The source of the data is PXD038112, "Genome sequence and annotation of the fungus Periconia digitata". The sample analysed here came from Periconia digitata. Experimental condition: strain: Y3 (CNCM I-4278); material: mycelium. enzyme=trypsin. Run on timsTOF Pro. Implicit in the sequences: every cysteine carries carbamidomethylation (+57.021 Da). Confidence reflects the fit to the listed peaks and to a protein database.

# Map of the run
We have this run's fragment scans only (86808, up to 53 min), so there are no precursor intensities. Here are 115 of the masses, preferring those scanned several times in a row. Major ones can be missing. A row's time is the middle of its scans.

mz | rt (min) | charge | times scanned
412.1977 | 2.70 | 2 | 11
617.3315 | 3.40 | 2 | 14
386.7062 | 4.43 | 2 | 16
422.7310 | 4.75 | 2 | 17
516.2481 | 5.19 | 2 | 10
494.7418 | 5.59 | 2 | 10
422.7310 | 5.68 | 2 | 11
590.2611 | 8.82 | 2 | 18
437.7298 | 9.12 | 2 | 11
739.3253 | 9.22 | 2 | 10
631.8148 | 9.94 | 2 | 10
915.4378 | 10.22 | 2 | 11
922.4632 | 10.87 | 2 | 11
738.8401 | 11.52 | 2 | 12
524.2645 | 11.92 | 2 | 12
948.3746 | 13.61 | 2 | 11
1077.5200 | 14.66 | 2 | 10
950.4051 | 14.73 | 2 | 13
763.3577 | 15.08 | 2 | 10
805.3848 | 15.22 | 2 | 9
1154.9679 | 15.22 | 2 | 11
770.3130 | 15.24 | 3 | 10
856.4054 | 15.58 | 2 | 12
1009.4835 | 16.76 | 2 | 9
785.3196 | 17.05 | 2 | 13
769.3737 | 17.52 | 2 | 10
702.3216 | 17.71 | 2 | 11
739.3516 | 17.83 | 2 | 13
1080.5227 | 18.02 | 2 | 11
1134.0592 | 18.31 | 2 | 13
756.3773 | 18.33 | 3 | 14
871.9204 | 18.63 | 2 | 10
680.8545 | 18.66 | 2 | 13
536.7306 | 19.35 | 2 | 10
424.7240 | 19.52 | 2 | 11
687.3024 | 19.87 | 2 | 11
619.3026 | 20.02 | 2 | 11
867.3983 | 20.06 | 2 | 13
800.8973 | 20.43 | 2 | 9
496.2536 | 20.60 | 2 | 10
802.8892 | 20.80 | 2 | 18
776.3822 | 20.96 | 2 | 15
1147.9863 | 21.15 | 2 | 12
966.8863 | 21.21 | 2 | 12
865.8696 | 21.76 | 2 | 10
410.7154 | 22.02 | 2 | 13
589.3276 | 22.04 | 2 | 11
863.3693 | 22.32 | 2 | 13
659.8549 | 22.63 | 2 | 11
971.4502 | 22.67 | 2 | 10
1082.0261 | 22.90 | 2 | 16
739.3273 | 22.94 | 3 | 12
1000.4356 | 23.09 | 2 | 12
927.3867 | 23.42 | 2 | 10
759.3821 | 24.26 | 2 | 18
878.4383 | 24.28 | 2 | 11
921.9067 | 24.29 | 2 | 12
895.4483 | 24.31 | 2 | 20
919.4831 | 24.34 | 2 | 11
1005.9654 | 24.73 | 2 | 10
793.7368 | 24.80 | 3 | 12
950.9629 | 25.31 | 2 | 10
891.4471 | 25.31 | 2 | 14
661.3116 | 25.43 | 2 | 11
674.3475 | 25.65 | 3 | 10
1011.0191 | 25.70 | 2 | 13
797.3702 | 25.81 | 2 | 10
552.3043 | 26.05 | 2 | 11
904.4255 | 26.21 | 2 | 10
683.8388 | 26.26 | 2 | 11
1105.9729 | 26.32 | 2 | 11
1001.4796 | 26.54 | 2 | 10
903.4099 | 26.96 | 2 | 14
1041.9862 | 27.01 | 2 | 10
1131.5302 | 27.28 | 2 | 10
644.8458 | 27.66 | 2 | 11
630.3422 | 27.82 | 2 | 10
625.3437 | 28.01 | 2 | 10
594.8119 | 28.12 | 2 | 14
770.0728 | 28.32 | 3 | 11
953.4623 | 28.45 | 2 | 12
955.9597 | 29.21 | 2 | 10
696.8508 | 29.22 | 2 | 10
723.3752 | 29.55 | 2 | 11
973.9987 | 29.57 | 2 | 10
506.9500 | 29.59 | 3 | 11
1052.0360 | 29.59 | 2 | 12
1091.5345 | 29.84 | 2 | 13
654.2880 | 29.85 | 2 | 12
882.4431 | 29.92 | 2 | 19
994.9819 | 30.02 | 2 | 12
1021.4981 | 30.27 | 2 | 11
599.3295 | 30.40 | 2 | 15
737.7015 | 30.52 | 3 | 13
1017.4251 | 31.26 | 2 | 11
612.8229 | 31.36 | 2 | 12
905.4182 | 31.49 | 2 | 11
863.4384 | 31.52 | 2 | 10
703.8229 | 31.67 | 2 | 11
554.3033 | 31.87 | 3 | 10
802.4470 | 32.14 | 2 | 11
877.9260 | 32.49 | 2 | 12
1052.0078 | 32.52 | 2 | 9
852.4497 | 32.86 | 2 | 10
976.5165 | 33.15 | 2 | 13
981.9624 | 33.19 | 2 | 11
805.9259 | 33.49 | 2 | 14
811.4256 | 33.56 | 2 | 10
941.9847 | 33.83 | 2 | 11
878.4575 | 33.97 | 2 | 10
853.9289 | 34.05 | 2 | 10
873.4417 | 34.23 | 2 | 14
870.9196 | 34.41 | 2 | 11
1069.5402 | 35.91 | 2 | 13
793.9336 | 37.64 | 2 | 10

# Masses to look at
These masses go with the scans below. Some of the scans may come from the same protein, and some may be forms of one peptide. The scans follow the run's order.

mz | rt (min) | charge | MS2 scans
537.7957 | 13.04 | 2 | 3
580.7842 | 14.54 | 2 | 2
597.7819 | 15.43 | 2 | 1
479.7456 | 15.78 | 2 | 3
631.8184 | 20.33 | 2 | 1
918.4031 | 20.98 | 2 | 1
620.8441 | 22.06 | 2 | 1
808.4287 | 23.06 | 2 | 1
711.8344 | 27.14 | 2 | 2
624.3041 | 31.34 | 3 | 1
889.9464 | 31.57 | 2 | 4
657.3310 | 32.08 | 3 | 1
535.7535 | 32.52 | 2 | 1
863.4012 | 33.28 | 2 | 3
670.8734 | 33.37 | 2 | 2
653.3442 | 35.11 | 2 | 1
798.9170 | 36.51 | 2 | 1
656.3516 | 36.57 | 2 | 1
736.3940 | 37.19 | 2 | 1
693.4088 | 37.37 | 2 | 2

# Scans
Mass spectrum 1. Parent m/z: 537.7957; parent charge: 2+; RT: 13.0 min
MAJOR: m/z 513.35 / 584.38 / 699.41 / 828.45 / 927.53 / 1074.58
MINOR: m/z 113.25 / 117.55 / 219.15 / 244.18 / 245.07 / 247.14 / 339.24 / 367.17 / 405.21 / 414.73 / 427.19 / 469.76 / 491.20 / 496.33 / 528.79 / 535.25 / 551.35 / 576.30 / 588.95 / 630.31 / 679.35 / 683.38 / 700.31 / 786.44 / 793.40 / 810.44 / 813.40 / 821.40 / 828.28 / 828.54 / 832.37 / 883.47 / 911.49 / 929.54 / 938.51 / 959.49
Top hit: FVEDAPLKR
Confidence: 98%
Other candidates: none in contention
Protein: Peroxisomal d3,d2-enoyl-CoA isomerase (PDIGIT_LOCUS8758, A0A9W4XL72)
Fragment ions: y4+ = 513.35, y5+ +A = 584.38, y6+ +D = 699.41, y7+ +E = 828.45, y7++ = 414.73, y8+ +V = 927.53, b2+ +FV = 247.14, b4+ +ED = 491.20, y4-NH3+ = 496.33, y7-H2O+ = 810.44, a2+ = 219.15, precursor-H2O++ = 528.79, precursor+ = 1074.58, int. ED = 245.07, int. PLK = 339.24

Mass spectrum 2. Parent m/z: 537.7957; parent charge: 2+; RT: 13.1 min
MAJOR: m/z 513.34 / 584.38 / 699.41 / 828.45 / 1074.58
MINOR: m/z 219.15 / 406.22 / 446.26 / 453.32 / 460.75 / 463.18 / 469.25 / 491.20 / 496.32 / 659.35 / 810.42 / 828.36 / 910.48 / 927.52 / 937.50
The same precursor as scan 1 and at about the same time. The peaks in common include that scan's b4+, y4+, y5+, y6+, y7+ and y8+.
Top hit: FVEDAPLKR
Confidence: 99%
Other candidates: none in contention
Protein: Peroxisomal d3,d2-enoyl-CoA isomerase (PDIGIT_LOCUS8758, A0A9W4XL72)
Fragment ions: y4+ = 513.34, y5+ +A = 584.38, y6+ +D = 699.41, y7+ +E = 828.45, y8+ +V = 927.52, b4+ = 491.20, y4-NH3+ = 496.32, y8-NH3+ = 910.48, a2+ = 219.15, precursor+ = 1074.58

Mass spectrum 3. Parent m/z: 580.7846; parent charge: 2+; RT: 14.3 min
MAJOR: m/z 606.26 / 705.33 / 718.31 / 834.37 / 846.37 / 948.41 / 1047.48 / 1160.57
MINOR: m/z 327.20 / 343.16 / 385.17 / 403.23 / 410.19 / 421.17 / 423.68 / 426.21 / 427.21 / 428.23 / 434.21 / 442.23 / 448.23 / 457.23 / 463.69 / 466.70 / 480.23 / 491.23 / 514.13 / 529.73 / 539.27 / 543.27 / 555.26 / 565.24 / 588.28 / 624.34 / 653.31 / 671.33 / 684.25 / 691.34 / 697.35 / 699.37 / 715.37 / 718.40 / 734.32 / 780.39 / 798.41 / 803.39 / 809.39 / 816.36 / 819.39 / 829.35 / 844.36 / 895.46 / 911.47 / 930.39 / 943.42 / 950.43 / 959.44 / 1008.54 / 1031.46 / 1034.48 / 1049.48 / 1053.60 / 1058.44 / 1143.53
Top hit: IVNEVDGVCR
Confidence: 99%
Other candidates: none in contention
Protein: GMP synthase [glutamine-hydrolyzing] (PDIGIT_LOCUS15412, A0A9W4UW08)
Fragment ions: y3+ +VCR = 434.21, y4+ +G = 491.23, y5+ +D = 606.26, y6+ +V = 705.33, y7+ +E = 834.37, y8+ +N = 948.41, y9+ +V = 1047.48, b3+ +IVN = 327.20, y7-H2O+ = 816.36, b6-NH3+ = 653.31, b8-NH3+ = 809.39, precursor+ = 1160.57, int. VNE = 343.16, int. VNEV = 442.23

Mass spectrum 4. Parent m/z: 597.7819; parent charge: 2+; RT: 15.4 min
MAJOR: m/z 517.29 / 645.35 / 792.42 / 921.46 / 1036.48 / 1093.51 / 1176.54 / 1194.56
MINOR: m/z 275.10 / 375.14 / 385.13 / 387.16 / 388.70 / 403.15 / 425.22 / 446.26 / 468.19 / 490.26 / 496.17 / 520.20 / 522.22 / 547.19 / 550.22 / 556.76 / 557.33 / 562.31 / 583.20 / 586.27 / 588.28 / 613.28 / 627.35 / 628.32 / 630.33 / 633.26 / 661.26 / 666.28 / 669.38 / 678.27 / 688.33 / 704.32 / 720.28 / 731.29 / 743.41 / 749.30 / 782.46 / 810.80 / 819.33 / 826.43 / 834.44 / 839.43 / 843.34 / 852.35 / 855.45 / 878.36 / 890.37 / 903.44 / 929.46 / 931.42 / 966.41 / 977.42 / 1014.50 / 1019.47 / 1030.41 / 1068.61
Top hit: TGDEFQAEVAK
Confidence: 99%
Other candidates: none in contention
Protein: Peroxisomal d3,d2-enoyl-CoA isomerase (PDIGIT_LOCUS8758, A0A9W4XL72)
Fragment ions: y4+ = 446.26, y5+ +A = 517.29, y6+ +Q = 645.35, y7+ +F = 792.42, y8+ +E = 921.46, y9+ +D = 1036.48, y10+ +G = 1093.51, b4+ = 403.15, b5+ +F = 550.22, b6+ +Q = 678.27, b7+ +A = 749.30, b9+ +EV = 977.42, y6-H2O+ = 627.35, y6-NH3+ = 628.32, y8-H2O+ = 903.44, y9-NH3+ = 1019.47, b4-H2O+ = 385.13, b7-H2O+ = 731.29, a4+ = 375.14, a5+ = 522.22, precursor+ = 1194.56, int. DEFQ = 520.20

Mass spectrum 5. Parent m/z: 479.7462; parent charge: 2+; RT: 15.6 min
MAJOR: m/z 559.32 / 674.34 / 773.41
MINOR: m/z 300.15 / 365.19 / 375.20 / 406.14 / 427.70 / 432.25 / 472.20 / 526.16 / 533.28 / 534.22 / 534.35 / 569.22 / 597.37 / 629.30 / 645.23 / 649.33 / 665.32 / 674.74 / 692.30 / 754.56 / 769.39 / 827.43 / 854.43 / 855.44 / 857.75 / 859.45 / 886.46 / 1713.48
Top hit: NAVDALAER
Confidence: 99%
Other candidates: none in contention
Protein: Peroxisomal d3,d2-enoyl-CoA isomerase (PDIGIT_LOCUS8758, A0A9W4XL72)
Fragment ions: y3+ +AER = 375.20, y5+ +AL = 559.32, y6+ +D = 674.34, y7+ +V = 773.41, y8-NH3+ = 827.43

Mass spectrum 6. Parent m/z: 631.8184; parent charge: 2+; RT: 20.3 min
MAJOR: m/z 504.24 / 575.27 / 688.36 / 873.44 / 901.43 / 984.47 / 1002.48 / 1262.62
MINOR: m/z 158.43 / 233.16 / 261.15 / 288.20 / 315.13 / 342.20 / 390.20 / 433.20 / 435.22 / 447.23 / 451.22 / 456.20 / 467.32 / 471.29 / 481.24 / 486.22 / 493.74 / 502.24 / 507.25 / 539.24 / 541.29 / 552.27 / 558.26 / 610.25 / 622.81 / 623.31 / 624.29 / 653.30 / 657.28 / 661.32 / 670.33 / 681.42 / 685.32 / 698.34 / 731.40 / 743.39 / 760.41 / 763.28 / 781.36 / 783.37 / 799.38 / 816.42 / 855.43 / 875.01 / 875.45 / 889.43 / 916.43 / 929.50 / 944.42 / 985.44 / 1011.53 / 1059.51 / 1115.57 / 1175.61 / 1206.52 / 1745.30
Top hit: FLEGQLAANDGK
Confidence: 99%
Other candidates: none in contention
Protein: Peroxisomal d3,d2-enoyl-CoA isomerase (PDIGIT_LOCUS8758, A0A9W4XL72)
Fragment ions: y4+ = 433.20, y5+ +A = 504.24, y8+ +QLA = 816.42, y9+ +G = 873.44, y10+ +E = 1002.48, y11+ +L = 1115.57, b2+ +FL = 261.15, b3+ +E = 390.20, b4+ +G = 447.23, b5+ +Q = 575.27, b6+ +L = 688.36, b10+ = 1059.51, y5-H2O+ = 486.22, y8-NH3+ = 799.38, y9-H2O+ = 855.43, y10-H2O+ = 984.47, y10-NH3+ = 985.44, b5-NH3+ = 558.26, a2+ = 233.16, precursor-H2O++ = 622.81, precursor-NH3++ = 623.31, int. EGQ = 315.13

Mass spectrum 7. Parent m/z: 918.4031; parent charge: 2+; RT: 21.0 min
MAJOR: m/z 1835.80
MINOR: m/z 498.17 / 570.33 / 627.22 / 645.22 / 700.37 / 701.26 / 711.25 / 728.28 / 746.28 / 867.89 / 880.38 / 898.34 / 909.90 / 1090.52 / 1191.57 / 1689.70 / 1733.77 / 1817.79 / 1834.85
Top hit: EGAEEETPISEDSSLDK
Confidence: 90%
Other candidates: none in contention
Protein: Uncharacterized protein (PDIGIT_LOCUS15597, A0A9W4UUE6)
Fragment ions: y8+ = 880.38, y10+ +PI = 1090.52, y11+ +T = 1191.57, b7+ = 746.28, b16+ = 1689.70, b6-H2O+ = 627.22, b7-H2O+ = 728.28, precursor-NH3++ = 909.90, precursor+ = 1835.80

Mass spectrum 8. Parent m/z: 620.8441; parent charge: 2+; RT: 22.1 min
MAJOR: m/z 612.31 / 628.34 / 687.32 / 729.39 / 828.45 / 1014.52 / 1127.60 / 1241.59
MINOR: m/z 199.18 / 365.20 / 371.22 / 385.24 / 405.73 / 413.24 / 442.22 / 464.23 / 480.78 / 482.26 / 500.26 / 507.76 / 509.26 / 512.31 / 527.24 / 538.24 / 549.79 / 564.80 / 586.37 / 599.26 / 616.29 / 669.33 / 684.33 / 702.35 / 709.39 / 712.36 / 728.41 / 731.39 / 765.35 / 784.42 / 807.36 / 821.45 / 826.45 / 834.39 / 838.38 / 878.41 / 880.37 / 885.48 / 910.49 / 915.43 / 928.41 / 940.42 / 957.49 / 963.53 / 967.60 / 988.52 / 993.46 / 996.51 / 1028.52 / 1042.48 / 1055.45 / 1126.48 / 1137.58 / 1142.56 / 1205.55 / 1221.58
Top hit: ILGEVTPEQVR
Confidence: 99%
Other candidates: none in contention
Protein: GMP synthase [glutamine-hydrolyzing] (PDIGIT_LOCUS15412, A0A9W4UW08)
Fragment ions: y5+ = 628.34, y6+ +T = 729.39, y6++ = 365.20, y7+ +V = 828.45, y8+ +E = 957.49, y9+ +G = 1014.52, y9++ = 507.76, y10+ +L = 1127.60, b4+ = 413.24, b5+ +V = 512.31, y6-NH3+ = 712.36, y7-H2O++ = 405.73, y9-H2O+ = 996.51, a2+ = 199.18, a4+ = 385.24

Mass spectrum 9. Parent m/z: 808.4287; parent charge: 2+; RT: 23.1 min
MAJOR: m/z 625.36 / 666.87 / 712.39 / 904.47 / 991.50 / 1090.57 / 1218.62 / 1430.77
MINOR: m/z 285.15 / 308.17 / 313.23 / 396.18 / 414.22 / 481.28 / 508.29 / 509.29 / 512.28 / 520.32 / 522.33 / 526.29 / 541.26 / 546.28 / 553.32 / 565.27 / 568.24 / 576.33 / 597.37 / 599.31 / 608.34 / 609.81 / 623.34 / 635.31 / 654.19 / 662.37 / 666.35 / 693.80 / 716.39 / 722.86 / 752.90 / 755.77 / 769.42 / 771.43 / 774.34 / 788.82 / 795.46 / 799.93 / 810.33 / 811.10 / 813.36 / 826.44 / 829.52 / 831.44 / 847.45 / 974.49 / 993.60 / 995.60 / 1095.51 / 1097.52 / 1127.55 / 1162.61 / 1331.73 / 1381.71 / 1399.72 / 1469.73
Top hit: GQVIGAVSGGVDSTVAAK
Confidence: 99%
Other candidates: none in contention
Protein: GMP synthase [glutamine-hydrolyzing] (PDIGIT_LOCUS15412, A0A9W4UW08)
Fragment ions: y6+ = 576.33, y9+ +GVD = 847.45, y10+ +G = 904.47, y11+ +S = 991.50, y12+ +V = 1090.57, y14+ +GA = 1218.62, y14++ = 609.81, y15++ +I = 666.35, y16+ +V = 1430.77, b3+ +GQV = 285.15, b6+ +IGA = 526.29, b7+ +V = 625.36, b8+ +S = 712.39, b9+ +G = 769.42, b10+ +G = 826.44, b13+ +VDS = 1127.55, b17+ = 1469.73, b7-NH3+ = 608.34, a7+ = 597.37

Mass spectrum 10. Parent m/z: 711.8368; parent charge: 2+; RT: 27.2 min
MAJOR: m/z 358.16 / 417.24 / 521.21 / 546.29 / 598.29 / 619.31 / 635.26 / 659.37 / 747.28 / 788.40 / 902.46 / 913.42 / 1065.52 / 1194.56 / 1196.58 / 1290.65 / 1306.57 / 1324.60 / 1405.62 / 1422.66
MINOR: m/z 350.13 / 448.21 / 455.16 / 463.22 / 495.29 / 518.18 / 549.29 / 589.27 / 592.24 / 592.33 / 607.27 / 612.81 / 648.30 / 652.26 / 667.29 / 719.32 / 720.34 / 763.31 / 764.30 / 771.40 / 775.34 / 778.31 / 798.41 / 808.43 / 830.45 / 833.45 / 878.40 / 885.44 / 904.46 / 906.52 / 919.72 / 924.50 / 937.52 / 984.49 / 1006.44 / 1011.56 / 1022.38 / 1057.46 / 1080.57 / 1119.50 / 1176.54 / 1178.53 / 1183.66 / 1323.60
Top hit: VEEYNELEELR
Confidence: 99%
Other candidates: none in contention
Protein: Pre-mRNA-splicing factor SLU7 (PDIGIT_LOCUS8701, A0A9W4XW89)
Fragment ions: y3+ +ELR = 417.24, y4+ +E = 546.29, y5+ +L = 659.37, y6+ +E = 788.40, y7+ +N = 902.46, y8+ +Y = 1065.52, y9+ +E = 1194.56, y10+ +E = 1323.60, b3+ +VEE = 358.16, b4+ +Y = 521.21, b5+ +N = 635.26, b6+ +E = 764.30, b8+ +LE = 1006.44, y6-NH3+ = 771.40, y7-NH3+ = 885.44, y9-H2O+ = 1176.54, y9-NH3++ = 589.27, y10-NH3+ = 1306.57, b6-NH3+ = 747.28, a5+ = 607.27, precursor+ = 1422.66, y10+ isotope = 1324.60

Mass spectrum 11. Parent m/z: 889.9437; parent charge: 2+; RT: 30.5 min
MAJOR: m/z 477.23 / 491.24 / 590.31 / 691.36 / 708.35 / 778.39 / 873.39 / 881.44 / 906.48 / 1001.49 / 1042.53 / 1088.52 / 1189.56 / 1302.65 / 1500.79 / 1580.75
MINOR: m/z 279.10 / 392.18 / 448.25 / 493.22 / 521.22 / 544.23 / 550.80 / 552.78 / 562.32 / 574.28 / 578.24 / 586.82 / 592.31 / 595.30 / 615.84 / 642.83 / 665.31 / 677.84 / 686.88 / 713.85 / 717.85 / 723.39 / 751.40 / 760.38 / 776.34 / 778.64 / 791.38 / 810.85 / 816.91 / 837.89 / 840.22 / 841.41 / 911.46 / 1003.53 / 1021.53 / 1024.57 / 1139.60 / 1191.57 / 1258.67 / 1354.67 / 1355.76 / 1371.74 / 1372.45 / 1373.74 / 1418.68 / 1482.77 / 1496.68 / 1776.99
Top hit: VVYDITSKPPGTIEME
Confidence: 99%
Other candidates: none in contention
Protein: GMP synthase [glutamine-hydrolyzing] (PDIGIT_LOCUS15412, A0A9W4UW08)
Fragment ions: y2+ +ME = 279.10, y4+ +IE = 521.22, y7+ +PGT = 776.34, y8+ +P = 873.39, y9+ +K = 1001.49, y10+ +S = 1088.52, y11+ +T = 1189.56, y11++ = 595.30, y12+ +I = 1302.65, y14+ +YD = 1580.75, b4+ = 477.23, b5+ +I = 590.31, b6+ +T = 691.36, b7+ +S = 778.39, b8+ +K = 906.48, b9+ +P = 1003.53, b10++ +P = 550.80, b12+ +GT = 1258.67, b13+ +I = 1371.74, b14+ +E = 1500.79, y12-H2O++ = 642.83, b7-H2O+ = 760.38, b11-H2O+ = 1139.60, b14-H2O+ = 1482.77, a5+ = 562.32, precursor-NH3++ = 881.44, int. YDIT = 493.22

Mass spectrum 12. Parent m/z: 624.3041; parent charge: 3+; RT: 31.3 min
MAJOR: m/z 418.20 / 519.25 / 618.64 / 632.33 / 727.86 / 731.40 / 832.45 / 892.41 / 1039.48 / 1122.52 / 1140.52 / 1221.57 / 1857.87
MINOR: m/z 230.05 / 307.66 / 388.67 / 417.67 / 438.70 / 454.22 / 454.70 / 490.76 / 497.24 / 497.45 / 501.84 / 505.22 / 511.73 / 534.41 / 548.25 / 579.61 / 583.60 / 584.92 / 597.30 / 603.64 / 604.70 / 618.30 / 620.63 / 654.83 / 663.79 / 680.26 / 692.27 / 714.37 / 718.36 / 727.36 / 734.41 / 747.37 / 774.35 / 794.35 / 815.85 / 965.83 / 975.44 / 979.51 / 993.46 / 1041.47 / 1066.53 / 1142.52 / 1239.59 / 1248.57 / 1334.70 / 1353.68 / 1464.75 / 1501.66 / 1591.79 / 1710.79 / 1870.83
Top hit: LNDHPDTVFTVITGEGR
Confidence: 90%
Other candidates: none in contention
Protein: Peroxisomal d3,d2-enoyl-CoA isomerase (PDIGIT_LOCUS8758, A0A9W4XL72)
Fragment ions: y4+ = 418.20, y5+ +T = 519.25, y6+ +I = 632.33, y7+ +V = 731.40, y8+ +T = 832.45, y9+ +F = 979.51, b8+ = 892.41, b9+ +F = 1039.48, b10+ +T = 1140.52, b11+ +V = 1239.59, b13++ +IT = 727.36, y7-NH3+ = 714.37, b9-NH3++ = 511.73, b10-H2O+ = 1122.52, b11-H2O+ = 1221.57, b13-H2O++ = 718.36, b14-NH3++ = 747.37, precursor-H2O+++ = 618.30, precursor-H2O+++ isotope = 618.64

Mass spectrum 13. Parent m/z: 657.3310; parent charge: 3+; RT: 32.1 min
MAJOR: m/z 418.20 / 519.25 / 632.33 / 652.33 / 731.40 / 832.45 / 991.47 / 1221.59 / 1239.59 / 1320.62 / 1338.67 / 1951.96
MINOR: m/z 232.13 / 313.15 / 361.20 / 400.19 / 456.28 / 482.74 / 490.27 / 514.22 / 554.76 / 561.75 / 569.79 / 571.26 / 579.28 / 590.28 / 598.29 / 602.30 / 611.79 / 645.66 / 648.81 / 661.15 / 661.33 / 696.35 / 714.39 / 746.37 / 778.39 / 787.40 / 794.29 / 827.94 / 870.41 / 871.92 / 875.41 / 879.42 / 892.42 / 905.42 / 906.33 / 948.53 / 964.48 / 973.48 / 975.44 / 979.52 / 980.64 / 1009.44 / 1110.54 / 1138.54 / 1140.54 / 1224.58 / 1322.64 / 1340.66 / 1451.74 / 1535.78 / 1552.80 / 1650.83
Relative to scan 12, the neutral mass is about 99.08 Da heavier. The peaks in common include that scan's y4+, y5+, y6+, y7+, y8+ and y9+. Shifted by that mass: that scan's b8+ to 991.47 (b9+ here), b9+ to 1138.54 (b10+ here), b10+ to 1239.59 (b11+ here), b11+ to 1338.67 (b12+ here).
Top hit: VLNDHPDTVFTVITGEGR
Confidence: 99%
Other candidates: none in contention
Protein: Peroxisomal d3,d2-enoyl-CoA isomerase (PDIGIT_LOCUS8758, A0A9W4XL72)
Fragment ions: y2+ +GR = 232.13, y4+ +GE = 418.20, y5+ +T = 519.25, y6+ +I = 632.33, y7+ +V = 731.40, y8+ +T = 832.45, y9+ +F = 979.52, y13++ = 696.35, y16++ +NDH = 879.42, b5+ = 579.28, b8+ +PDT = 892.42, b9+ +V = 991.47, b10+ +F = 1138.54, b11+ +T = 1239.59, b12+ +V = 1338.67, b13+ +I = 1451.74, b14+ +T = 1552.80, y4-H2O+ = 400.19, y16-H2O++ = 870.41, b9-H2O+ = 973.48, b11-H2O+ = 1221.59, b11-NH3++ = 611.79, b14-NH3+ = 1535.78, a10+ = 1110.54

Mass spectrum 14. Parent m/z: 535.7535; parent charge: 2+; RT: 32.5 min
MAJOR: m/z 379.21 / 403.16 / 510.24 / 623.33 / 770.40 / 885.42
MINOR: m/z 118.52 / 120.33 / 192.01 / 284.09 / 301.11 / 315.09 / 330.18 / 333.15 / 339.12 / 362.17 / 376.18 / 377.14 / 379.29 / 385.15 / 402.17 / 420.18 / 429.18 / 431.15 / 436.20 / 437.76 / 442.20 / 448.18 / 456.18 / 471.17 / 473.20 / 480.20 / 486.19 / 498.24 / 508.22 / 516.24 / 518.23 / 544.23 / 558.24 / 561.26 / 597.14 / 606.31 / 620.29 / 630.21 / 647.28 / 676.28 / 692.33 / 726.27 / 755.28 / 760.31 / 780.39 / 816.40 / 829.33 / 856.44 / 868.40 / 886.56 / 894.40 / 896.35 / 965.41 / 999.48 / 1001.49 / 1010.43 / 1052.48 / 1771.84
Top hit: ANDFLMFGR
Confidence: 99%
Other candidates: none in contention
Protein: Peroxisomal d3,d2-enoyl-CoA isomerase (PDIGIT_LOCUS8758, A0A9W4XL72)
Fragment ions: y3+ +FGR = 379.21, y4+ +M = 510.24, y5+ +L = 623.33, y6+ +F = 770.40, y7+ +D = 885.42, y8+ +N = 999.48, b4+ = 448.18, b5+ +L = 561.26, y3-NH3+ = 362.17, y5-NH3+ = 606.31, y7-NH3+ = 868.40, b3-NH3+ = 284.09, b4-NH3+ = 431.15, b5-NH3+ = 544.23, a4+ = 420.18, int. NDF = 377.14

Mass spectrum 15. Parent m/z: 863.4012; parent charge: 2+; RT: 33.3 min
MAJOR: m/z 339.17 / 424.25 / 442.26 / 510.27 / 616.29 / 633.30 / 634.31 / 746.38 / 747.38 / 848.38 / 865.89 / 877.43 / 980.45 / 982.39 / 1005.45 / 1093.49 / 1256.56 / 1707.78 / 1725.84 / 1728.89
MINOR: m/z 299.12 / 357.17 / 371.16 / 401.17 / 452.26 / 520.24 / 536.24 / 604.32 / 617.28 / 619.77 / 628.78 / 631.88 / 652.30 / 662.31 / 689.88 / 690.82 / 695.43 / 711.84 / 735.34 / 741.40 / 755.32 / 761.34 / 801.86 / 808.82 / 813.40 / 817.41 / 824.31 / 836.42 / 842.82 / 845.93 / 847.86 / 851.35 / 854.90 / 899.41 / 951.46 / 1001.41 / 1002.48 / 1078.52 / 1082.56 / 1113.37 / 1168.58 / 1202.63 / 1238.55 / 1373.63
Top hit: ELNIYSEMLPCTQK
Confidence: 90%
Other candidates: none in contention
Protein: GMP synthase [glutamine-hydrolyzing] (PDIGIT_LOCUS15412, A0A9W4UW08)
Fragment ions: y4+ = 536.24, y5+ +P = 633.30, y6+ +L = 746.38, y7+ +M = 877.43, y9+ +SE = 1093.49, y10+ +Y = 1256.56, y10++ = 628.78, b8+ = 980.45, y10-H2O+ = 1238.55, b3-H2O+ = 339.17, b4-H2O+ = 452.26, b5-NH3+ = 616.29, precursor-NH3++ = 854.90

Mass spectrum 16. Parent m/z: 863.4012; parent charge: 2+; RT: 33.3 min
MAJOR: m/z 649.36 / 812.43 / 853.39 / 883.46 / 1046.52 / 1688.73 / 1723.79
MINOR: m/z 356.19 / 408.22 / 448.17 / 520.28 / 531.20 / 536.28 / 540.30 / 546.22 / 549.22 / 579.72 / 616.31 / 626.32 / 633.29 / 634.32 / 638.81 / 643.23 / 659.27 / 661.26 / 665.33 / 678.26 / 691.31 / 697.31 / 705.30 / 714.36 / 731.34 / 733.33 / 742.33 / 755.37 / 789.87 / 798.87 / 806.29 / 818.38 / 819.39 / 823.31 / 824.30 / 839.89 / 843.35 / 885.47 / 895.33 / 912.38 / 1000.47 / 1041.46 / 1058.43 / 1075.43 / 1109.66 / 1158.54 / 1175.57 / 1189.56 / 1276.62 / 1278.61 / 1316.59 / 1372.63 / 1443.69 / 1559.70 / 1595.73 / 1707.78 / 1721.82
Top hit: ELNIYSEMLPCTQK
Confidence: 60%
Other candidates: none in contention
Protein: GMP synthase [glutamine-hydrolyzing] (PDIGIT_LOCUS15412, A0A9W4UW08), if the peptide is right
Fragment ions: y5+ = 633.29, b5-NH3+ = 616.31
Likely interfering peptide: FDANTEYAYLQNFK (2+), giving y4+ = 536.28, y5+ = 649.36, y6+ = 812.43, b8+ = 912.38, y8+ = 1046.52, b9+ = 1075.43, y9+ = 1175.57, y10+ = 1276.62

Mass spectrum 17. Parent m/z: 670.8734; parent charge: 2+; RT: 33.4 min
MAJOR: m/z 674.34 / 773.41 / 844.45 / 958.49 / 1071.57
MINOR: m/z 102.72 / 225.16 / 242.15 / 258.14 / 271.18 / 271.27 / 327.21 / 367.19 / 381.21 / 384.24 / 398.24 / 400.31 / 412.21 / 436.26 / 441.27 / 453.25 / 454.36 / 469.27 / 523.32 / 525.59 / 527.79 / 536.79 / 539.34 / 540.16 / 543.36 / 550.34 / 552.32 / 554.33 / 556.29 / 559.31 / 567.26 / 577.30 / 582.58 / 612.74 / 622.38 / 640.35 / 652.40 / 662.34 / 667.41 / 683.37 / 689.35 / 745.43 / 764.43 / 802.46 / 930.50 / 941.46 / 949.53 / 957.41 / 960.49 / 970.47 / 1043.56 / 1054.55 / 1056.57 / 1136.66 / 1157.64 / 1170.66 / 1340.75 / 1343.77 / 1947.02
Top hit: VAVLNAVDALAER
Confidence: 99%
Other candidates: none in contention
Protein: Peroxisomal d3,d2-enoyl-CoA isomerase (PDIGIT_LOCUS8758, A0A9W4XL72)
Fragment ions: y6+ = 674.34, y7+ +V = 773.41, y8+ +A = 844.45, y9+ +N = 958.49, y10+ +L = 1071.57, y11+ +V = 1170.66, b7+ = 667.41, y9-NH3+ = 941.46, y10-NH3+ = 1054.55, y11-NH3++ = 577.30, b6-H2O+ = 550.34, b8-H2O+ = 764.43, b10-NH3+ = 949.53, precursor+ = 1340.75, int. AVLN = 398.24

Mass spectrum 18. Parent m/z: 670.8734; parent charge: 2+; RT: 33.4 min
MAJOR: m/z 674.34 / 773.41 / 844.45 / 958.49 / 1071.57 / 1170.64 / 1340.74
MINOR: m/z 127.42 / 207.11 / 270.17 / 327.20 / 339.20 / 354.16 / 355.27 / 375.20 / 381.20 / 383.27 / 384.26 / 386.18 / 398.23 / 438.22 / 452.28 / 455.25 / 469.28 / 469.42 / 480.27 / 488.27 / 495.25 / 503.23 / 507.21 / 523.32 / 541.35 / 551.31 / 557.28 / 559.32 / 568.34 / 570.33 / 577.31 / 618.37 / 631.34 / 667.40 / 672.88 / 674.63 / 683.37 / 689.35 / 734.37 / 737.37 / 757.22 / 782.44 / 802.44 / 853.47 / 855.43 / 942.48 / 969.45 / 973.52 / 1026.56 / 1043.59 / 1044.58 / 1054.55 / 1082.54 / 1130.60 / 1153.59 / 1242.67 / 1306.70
The same precursor as scan 17 and at about the same time. The peaks in common include scan 17's y6+, y7+, y8+, y9+, y10+ and y11+.
Top hit: VAVLNAVDALAER
Confidence: 99%
Other candidates: none in contention
Protein: Peroxisomal d3,d2-enoyl-CoA isomerase (PDIGIT_LOCUS8758, A0A9W4XL72)
Fragment ions: y3+ +AER = 375.20, y5+ +AL = 559.32, y6+ +D = 674.34, y7+ +V = 773.41, y8+ +A = 844.45, y9+ +N = 958.49, y10+ +L = 1071.57, y11+ +V = 1170.64, b4+ = 383.27, b6+ +NA = 568.34, b8+ +VD = 782.44, b9+ +A = 853.47, y10-NH3+ = 1054.55, y11-NH3++ = 577.31, b5-NH3+ = 480.27, b6-NH3+ = 551.31, a4+ = 355.27, precursor+ = 1340.74

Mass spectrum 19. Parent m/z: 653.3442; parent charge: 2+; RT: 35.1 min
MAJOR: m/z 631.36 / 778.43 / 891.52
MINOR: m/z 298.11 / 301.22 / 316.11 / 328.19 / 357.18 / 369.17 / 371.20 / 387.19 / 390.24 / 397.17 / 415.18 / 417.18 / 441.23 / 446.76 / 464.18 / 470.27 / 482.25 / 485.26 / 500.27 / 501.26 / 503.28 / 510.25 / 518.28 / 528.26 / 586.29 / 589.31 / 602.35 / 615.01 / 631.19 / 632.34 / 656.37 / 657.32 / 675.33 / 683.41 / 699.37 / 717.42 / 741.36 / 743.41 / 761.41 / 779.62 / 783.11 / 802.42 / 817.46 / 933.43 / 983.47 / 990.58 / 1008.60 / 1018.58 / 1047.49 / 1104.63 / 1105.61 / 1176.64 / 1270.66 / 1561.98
Top hit: EADVIFIEEIK
Confidence: 99%
Other candidates: none in contention
Protein: GMP synthase [glutamine-hydrolyzing] (PDIGIT_LOCUS15412, A0A9W4UW08)
Fragment ions: y4+ = 518.28, y5+ +I = 631.36, y6+ +F = 778.43, y7+ +I = 891.52, y8+ +V = 990.58, y9+ +D = 1105.61, y10+ +A = 1176.64, b3+ +EAD = 316.11, b4+ +V = 415.18, b5+ +I = 528.26, b6+ +F = 675.33, y4-H2O+ = 500.27, y4-NH3+ = 501.26, y6-NH3+ = 761.41, b3-H2O+ = 298.11, b4-H2O+ = 397.17, b5-H2O+ = 510.25, b6-H2O+ = 657.32, a4+ = 387.19, int. DVI = 328.19, int. IEEI = 485.26, int. IFIE = 503.28

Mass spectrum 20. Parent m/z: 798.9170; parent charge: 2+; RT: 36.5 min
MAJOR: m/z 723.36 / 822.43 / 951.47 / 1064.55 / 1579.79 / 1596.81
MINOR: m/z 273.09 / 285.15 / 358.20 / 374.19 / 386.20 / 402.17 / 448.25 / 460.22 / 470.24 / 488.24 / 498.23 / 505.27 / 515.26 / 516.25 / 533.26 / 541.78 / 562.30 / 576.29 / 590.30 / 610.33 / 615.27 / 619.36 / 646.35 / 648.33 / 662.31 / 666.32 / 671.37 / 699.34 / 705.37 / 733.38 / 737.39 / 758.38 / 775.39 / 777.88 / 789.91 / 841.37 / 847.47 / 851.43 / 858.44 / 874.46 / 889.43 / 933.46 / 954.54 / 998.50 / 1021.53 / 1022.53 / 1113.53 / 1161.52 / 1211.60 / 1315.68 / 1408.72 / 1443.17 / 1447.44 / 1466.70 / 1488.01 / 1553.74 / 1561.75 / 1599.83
Top hit: IGNTFIEVFQETAK
Confidence: 90%
Other candidates: none in contention
Protein: GMP synthase [glutamine-hydrolyzing] (PDIGIT_LOCUS15412, A0A9W4UW08)
Fragment ions: y5+ = 576.29, y6+ +F = 723.36, y7+ +V = 822.43, y8+ +E = 951.47, y9+ +I = 1064.55, y10+ +F = 1211.60, b3+ +IGN = 285.15, b4+ +T = 386.20, b5+ +F = 533.26, b6+ +I = 646.35, b7+ +E = 775.39, b8+ +V = 874.46, b9+ +F = 1021.53, y6-H2O+ = 705.37, y8-H2O+ = 933.46, y11-NH3++ = 648.33, y12-H2O+ = 1408.72, y13-NH3+ = 1466.70, b5-H2O+ = 515.26, b5-NH3+ = 516.25, b7-NH3+ = 758.38, precursor-H2O++ = 789.91, precursor+ = 1596.81

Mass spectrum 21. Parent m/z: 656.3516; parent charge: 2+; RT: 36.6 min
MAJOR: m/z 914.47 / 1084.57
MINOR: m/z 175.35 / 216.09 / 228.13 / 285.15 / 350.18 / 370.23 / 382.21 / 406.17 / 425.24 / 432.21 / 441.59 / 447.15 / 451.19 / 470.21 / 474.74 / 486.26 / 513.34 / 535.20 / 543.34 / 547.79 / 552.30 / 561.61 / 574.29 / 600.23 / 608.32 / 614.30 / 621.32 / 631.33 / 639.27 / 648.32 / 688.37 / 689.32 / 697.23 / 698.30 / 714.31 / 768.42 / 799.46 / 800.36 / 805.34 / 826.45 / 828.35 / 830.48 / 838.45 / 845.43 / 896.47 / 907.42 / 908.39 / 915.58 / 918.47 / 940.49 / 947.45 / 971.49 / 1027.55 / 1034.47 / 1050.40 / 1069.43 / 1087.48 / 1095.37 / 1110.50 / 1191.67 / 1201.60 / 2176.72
Top hit: NLGIPEDLVWR
Confidence: 90%
Other candidates: none in contention
Protein: GMP synthase [glutamine-hydrolyzing] (PDIGIT_LOCUS15412, A0A9W4UW08)
Fragment ions: y5+ = 688.37, y7+ +PE = 914.47, y8+ +I = 1027.55, y9+ +G = 1084.57, b2+ +NL = 228.13, b3+ +G = 285.15

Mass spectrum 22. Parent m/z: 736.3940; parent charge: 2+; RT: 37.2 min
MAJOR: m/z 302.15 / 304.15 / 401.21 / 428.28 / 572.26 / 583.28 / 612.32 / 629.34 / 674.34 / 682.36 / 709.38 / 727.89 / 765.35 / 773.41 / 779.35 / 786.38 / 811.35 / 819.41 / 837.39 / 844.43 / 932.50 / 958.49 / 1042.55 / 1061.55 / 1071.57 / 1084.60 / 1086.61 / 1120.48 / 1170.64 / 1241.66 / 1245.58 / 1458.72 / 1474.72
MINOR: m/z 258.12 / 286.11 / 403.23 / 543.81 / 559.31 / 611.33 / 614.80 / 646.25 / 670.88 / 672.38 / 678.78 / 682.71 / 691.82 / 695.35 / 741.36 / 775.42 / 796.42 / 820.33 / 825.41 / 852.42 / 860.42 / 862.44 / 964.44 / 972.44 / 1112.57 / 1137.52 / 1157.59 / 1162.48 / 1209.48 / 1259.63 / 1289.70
Compared with scan 17, this peptide measures about 131.04 Da heavier. The peaks in common include that scan's y6+, y7+, y9+, y10+ and y11+.
Top hit: MVAVLNAVDALAER
Confidence: 99%
Other candidates: none in contention
Protein: Peroxisomal d3,d2-enoyl-CoA isomerase (PDIGIT_LOCUS8758, A0A9W4XL72)
Fragment ions: y5+ = 559.31, y6+ +D = 674.34, y7+ +V = 773.41, y8+ +A = 844.43, y9+ +N = 958.49, y10+ +L = 1071.57, y11+ +V = 1170.64, y12+ +A = 1241.66, y13++ +V = 670.88, b3+ +MVA = 302.15, b4+ +V = 401.21, b6-NH3+ = 611.33, b7-NH3+ = 682.36, precursor-NH3++ = 727.89

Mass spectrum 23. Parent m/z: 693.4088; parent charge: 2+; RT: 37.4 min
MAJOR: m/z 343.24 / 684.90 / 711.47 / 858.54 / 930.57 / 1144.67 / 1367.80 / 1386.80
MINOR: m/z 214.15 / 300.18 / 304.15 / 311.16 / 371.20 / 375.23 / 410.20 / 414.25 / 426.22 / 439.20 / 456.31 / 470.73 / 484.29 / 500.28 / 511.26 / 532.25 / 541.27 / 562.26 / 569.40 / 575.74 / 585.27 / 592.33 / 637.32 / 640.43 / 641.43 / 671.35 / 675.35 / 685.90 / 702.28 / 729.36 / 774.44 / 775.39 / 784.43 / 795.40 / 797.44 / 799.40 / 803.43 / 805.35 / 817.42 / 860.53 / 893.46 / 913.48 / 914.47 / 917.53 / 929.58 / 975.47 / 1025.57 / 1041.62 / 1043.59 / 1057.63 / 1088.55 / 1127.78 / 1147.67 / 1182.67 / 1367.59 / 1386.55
Top hit: QISQAFAALLPVK
Confidence: 99%
Other candidates: none in contention
Protein: GMP synthase [glutamine-hydrolyzing] (PDIGIT_LOCUS15412, A0A9W4UW08)
Fragment ions: y3+ +PVK = 343.24, y4+ +L = 456.31, y5+ +L = 569.40, y6+ +A = 640.43, y7+ +A = 711.47, y8+ +F = 858.54, y9+ +A = 929.58, y10+ +Q = 1057.63, y11+ +S = 1144.67, b6+ = 675.35, b8+ +AA = 817.42, b10+ +LL = 1043.59, b5-NH3+ = 511.26, b7-NH3+ = 729.36, b8-H2O+ = 799.40, b9-NH3+ = 913.48, b10-H2O+ = 1025.57, a2+ = 214.15, precursor-NH3++ = 684.90

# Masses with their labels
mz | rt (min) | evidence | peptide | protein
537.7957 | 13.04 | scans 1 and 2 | FVEDAPLKR | Peroxisomal d3,d2-enoyl-CoA isomerase (A0A9W4XL72)
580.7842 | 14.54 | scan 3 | IVNEVDGVCR | GMP synthase [glutamine-hydrolyzing] (A0A9W4UW08)
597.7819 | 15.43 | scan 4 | TGDEFQAEVAK | Peroxisomal d3,d2-enoyl-CoA isomerase (A0A9W4XL72)
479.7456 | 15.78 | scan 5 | NAVDALAER | Peroxisomal d3,d2-enoyl-CoA isomerase (A0A9W4XL72)
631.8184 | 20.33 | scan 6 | FLEGQLAANDGK | Peroxisomal d3,d2-enoyl-CoA isomerase (A0A9W4XL72)
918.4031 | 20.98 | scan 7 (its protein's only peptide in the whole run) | EGAEEETPISEDSSLDK | Uncharacterized protein (A0A9W4UUE6) (rests on one peptide)
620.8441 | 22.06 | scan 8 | ILGEVTPEQVR | GMP synthase [glutamine-hydrolyzing] (A0A9W4UW08)
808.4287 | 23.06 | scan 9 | GQVIGAVSGGVDSTVAAK | GMP synthase [glutamine-hydrolyzing] (A0A9W4UW08)
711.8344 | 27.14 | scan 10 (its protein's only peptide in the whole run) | VEEYNELEELR | Pre-mRNA-splicing factor SLU7 (A0A9W4XW89) (rests on one peptide)
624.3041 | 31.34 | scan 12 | LNDHPDTVFTVITGEGR | Peroxisomal d3,d2-enoyl-CoA isomerase (A0A9W4XL72)
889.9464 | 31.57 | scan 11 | VVYDITSKPPGTIEME | GMP synthase [glutamine-hydrolyzing] (A0A9W4UW08)
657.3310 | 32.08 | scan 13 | VLNDHPDTVFTVITGEGR | Peroxisomal d3,d2-enoyl-CoA isomerase (A0A9W4XL72)
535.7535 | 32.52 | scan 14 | ANDFLMFGR | Peroxisomal d3,d2-enoyl-CoA isomerase (A0A9W4XL72)
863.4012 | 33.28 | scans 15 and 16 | ELNIYSEMLPCTQK | GMP synthase [glutamine-hydrolyzing] (A0A9W4UW08)
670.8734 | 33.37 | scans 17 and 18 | VAVLNAVDALAER | Peroxisomal d3,d2-enoyl-CoA isomerase (A0A9W4XL72)
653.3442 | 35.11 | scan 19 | EADVIFIEEIK | GMP synthase [glutamine-hydrolyzing] (A0A9W4UW08)
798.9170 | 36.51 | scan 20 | IGNTFIEVFQETAK | GMP synthase [glutamine-hydrolyzing] (A0A9W4UW08)
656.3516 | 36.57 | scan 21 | NLGIPEDLVWR | GMP synthase [glutamine-hydrolyzing] (A0A9W4UW08)
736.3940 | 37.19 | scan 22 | MVAVLNAVDALAER | Peroxisomal d3,d2-enoyl-CoA isomerase (A0A9W4XL72)
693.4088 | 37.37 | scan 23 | QISQAFAALLPVK | GMP synthase [glutamine-hydrolyzing] (A0A9W4UW08)

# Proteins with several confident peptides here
- Scans 1, 2, 4, 5, 6, 12, 13, 14, 17, 18 and 22: 9 peptides of Peroxisomal d3,d2-enoyl-CoA isomerase (PDIGIT_LOCUS8758, A0A9W4XL72). These scans cover residues 42-59, 170-178, 198-220 and 238-260 of its 278 residues.
- Scans 3, 8, 9, 11, 15, 19, 20, 21 and 23: 9 peptides of GMP synthase [glutamine-hydrolyzing] (PDIGIT_LOCUS15412, A0A9W4UW08). These scans cover residues 86-99, 286-303, 369-382, 457-467, 479-489, 493-503, 510-522 and 567-592 of its 592 residues. Scan 16 may belong here too.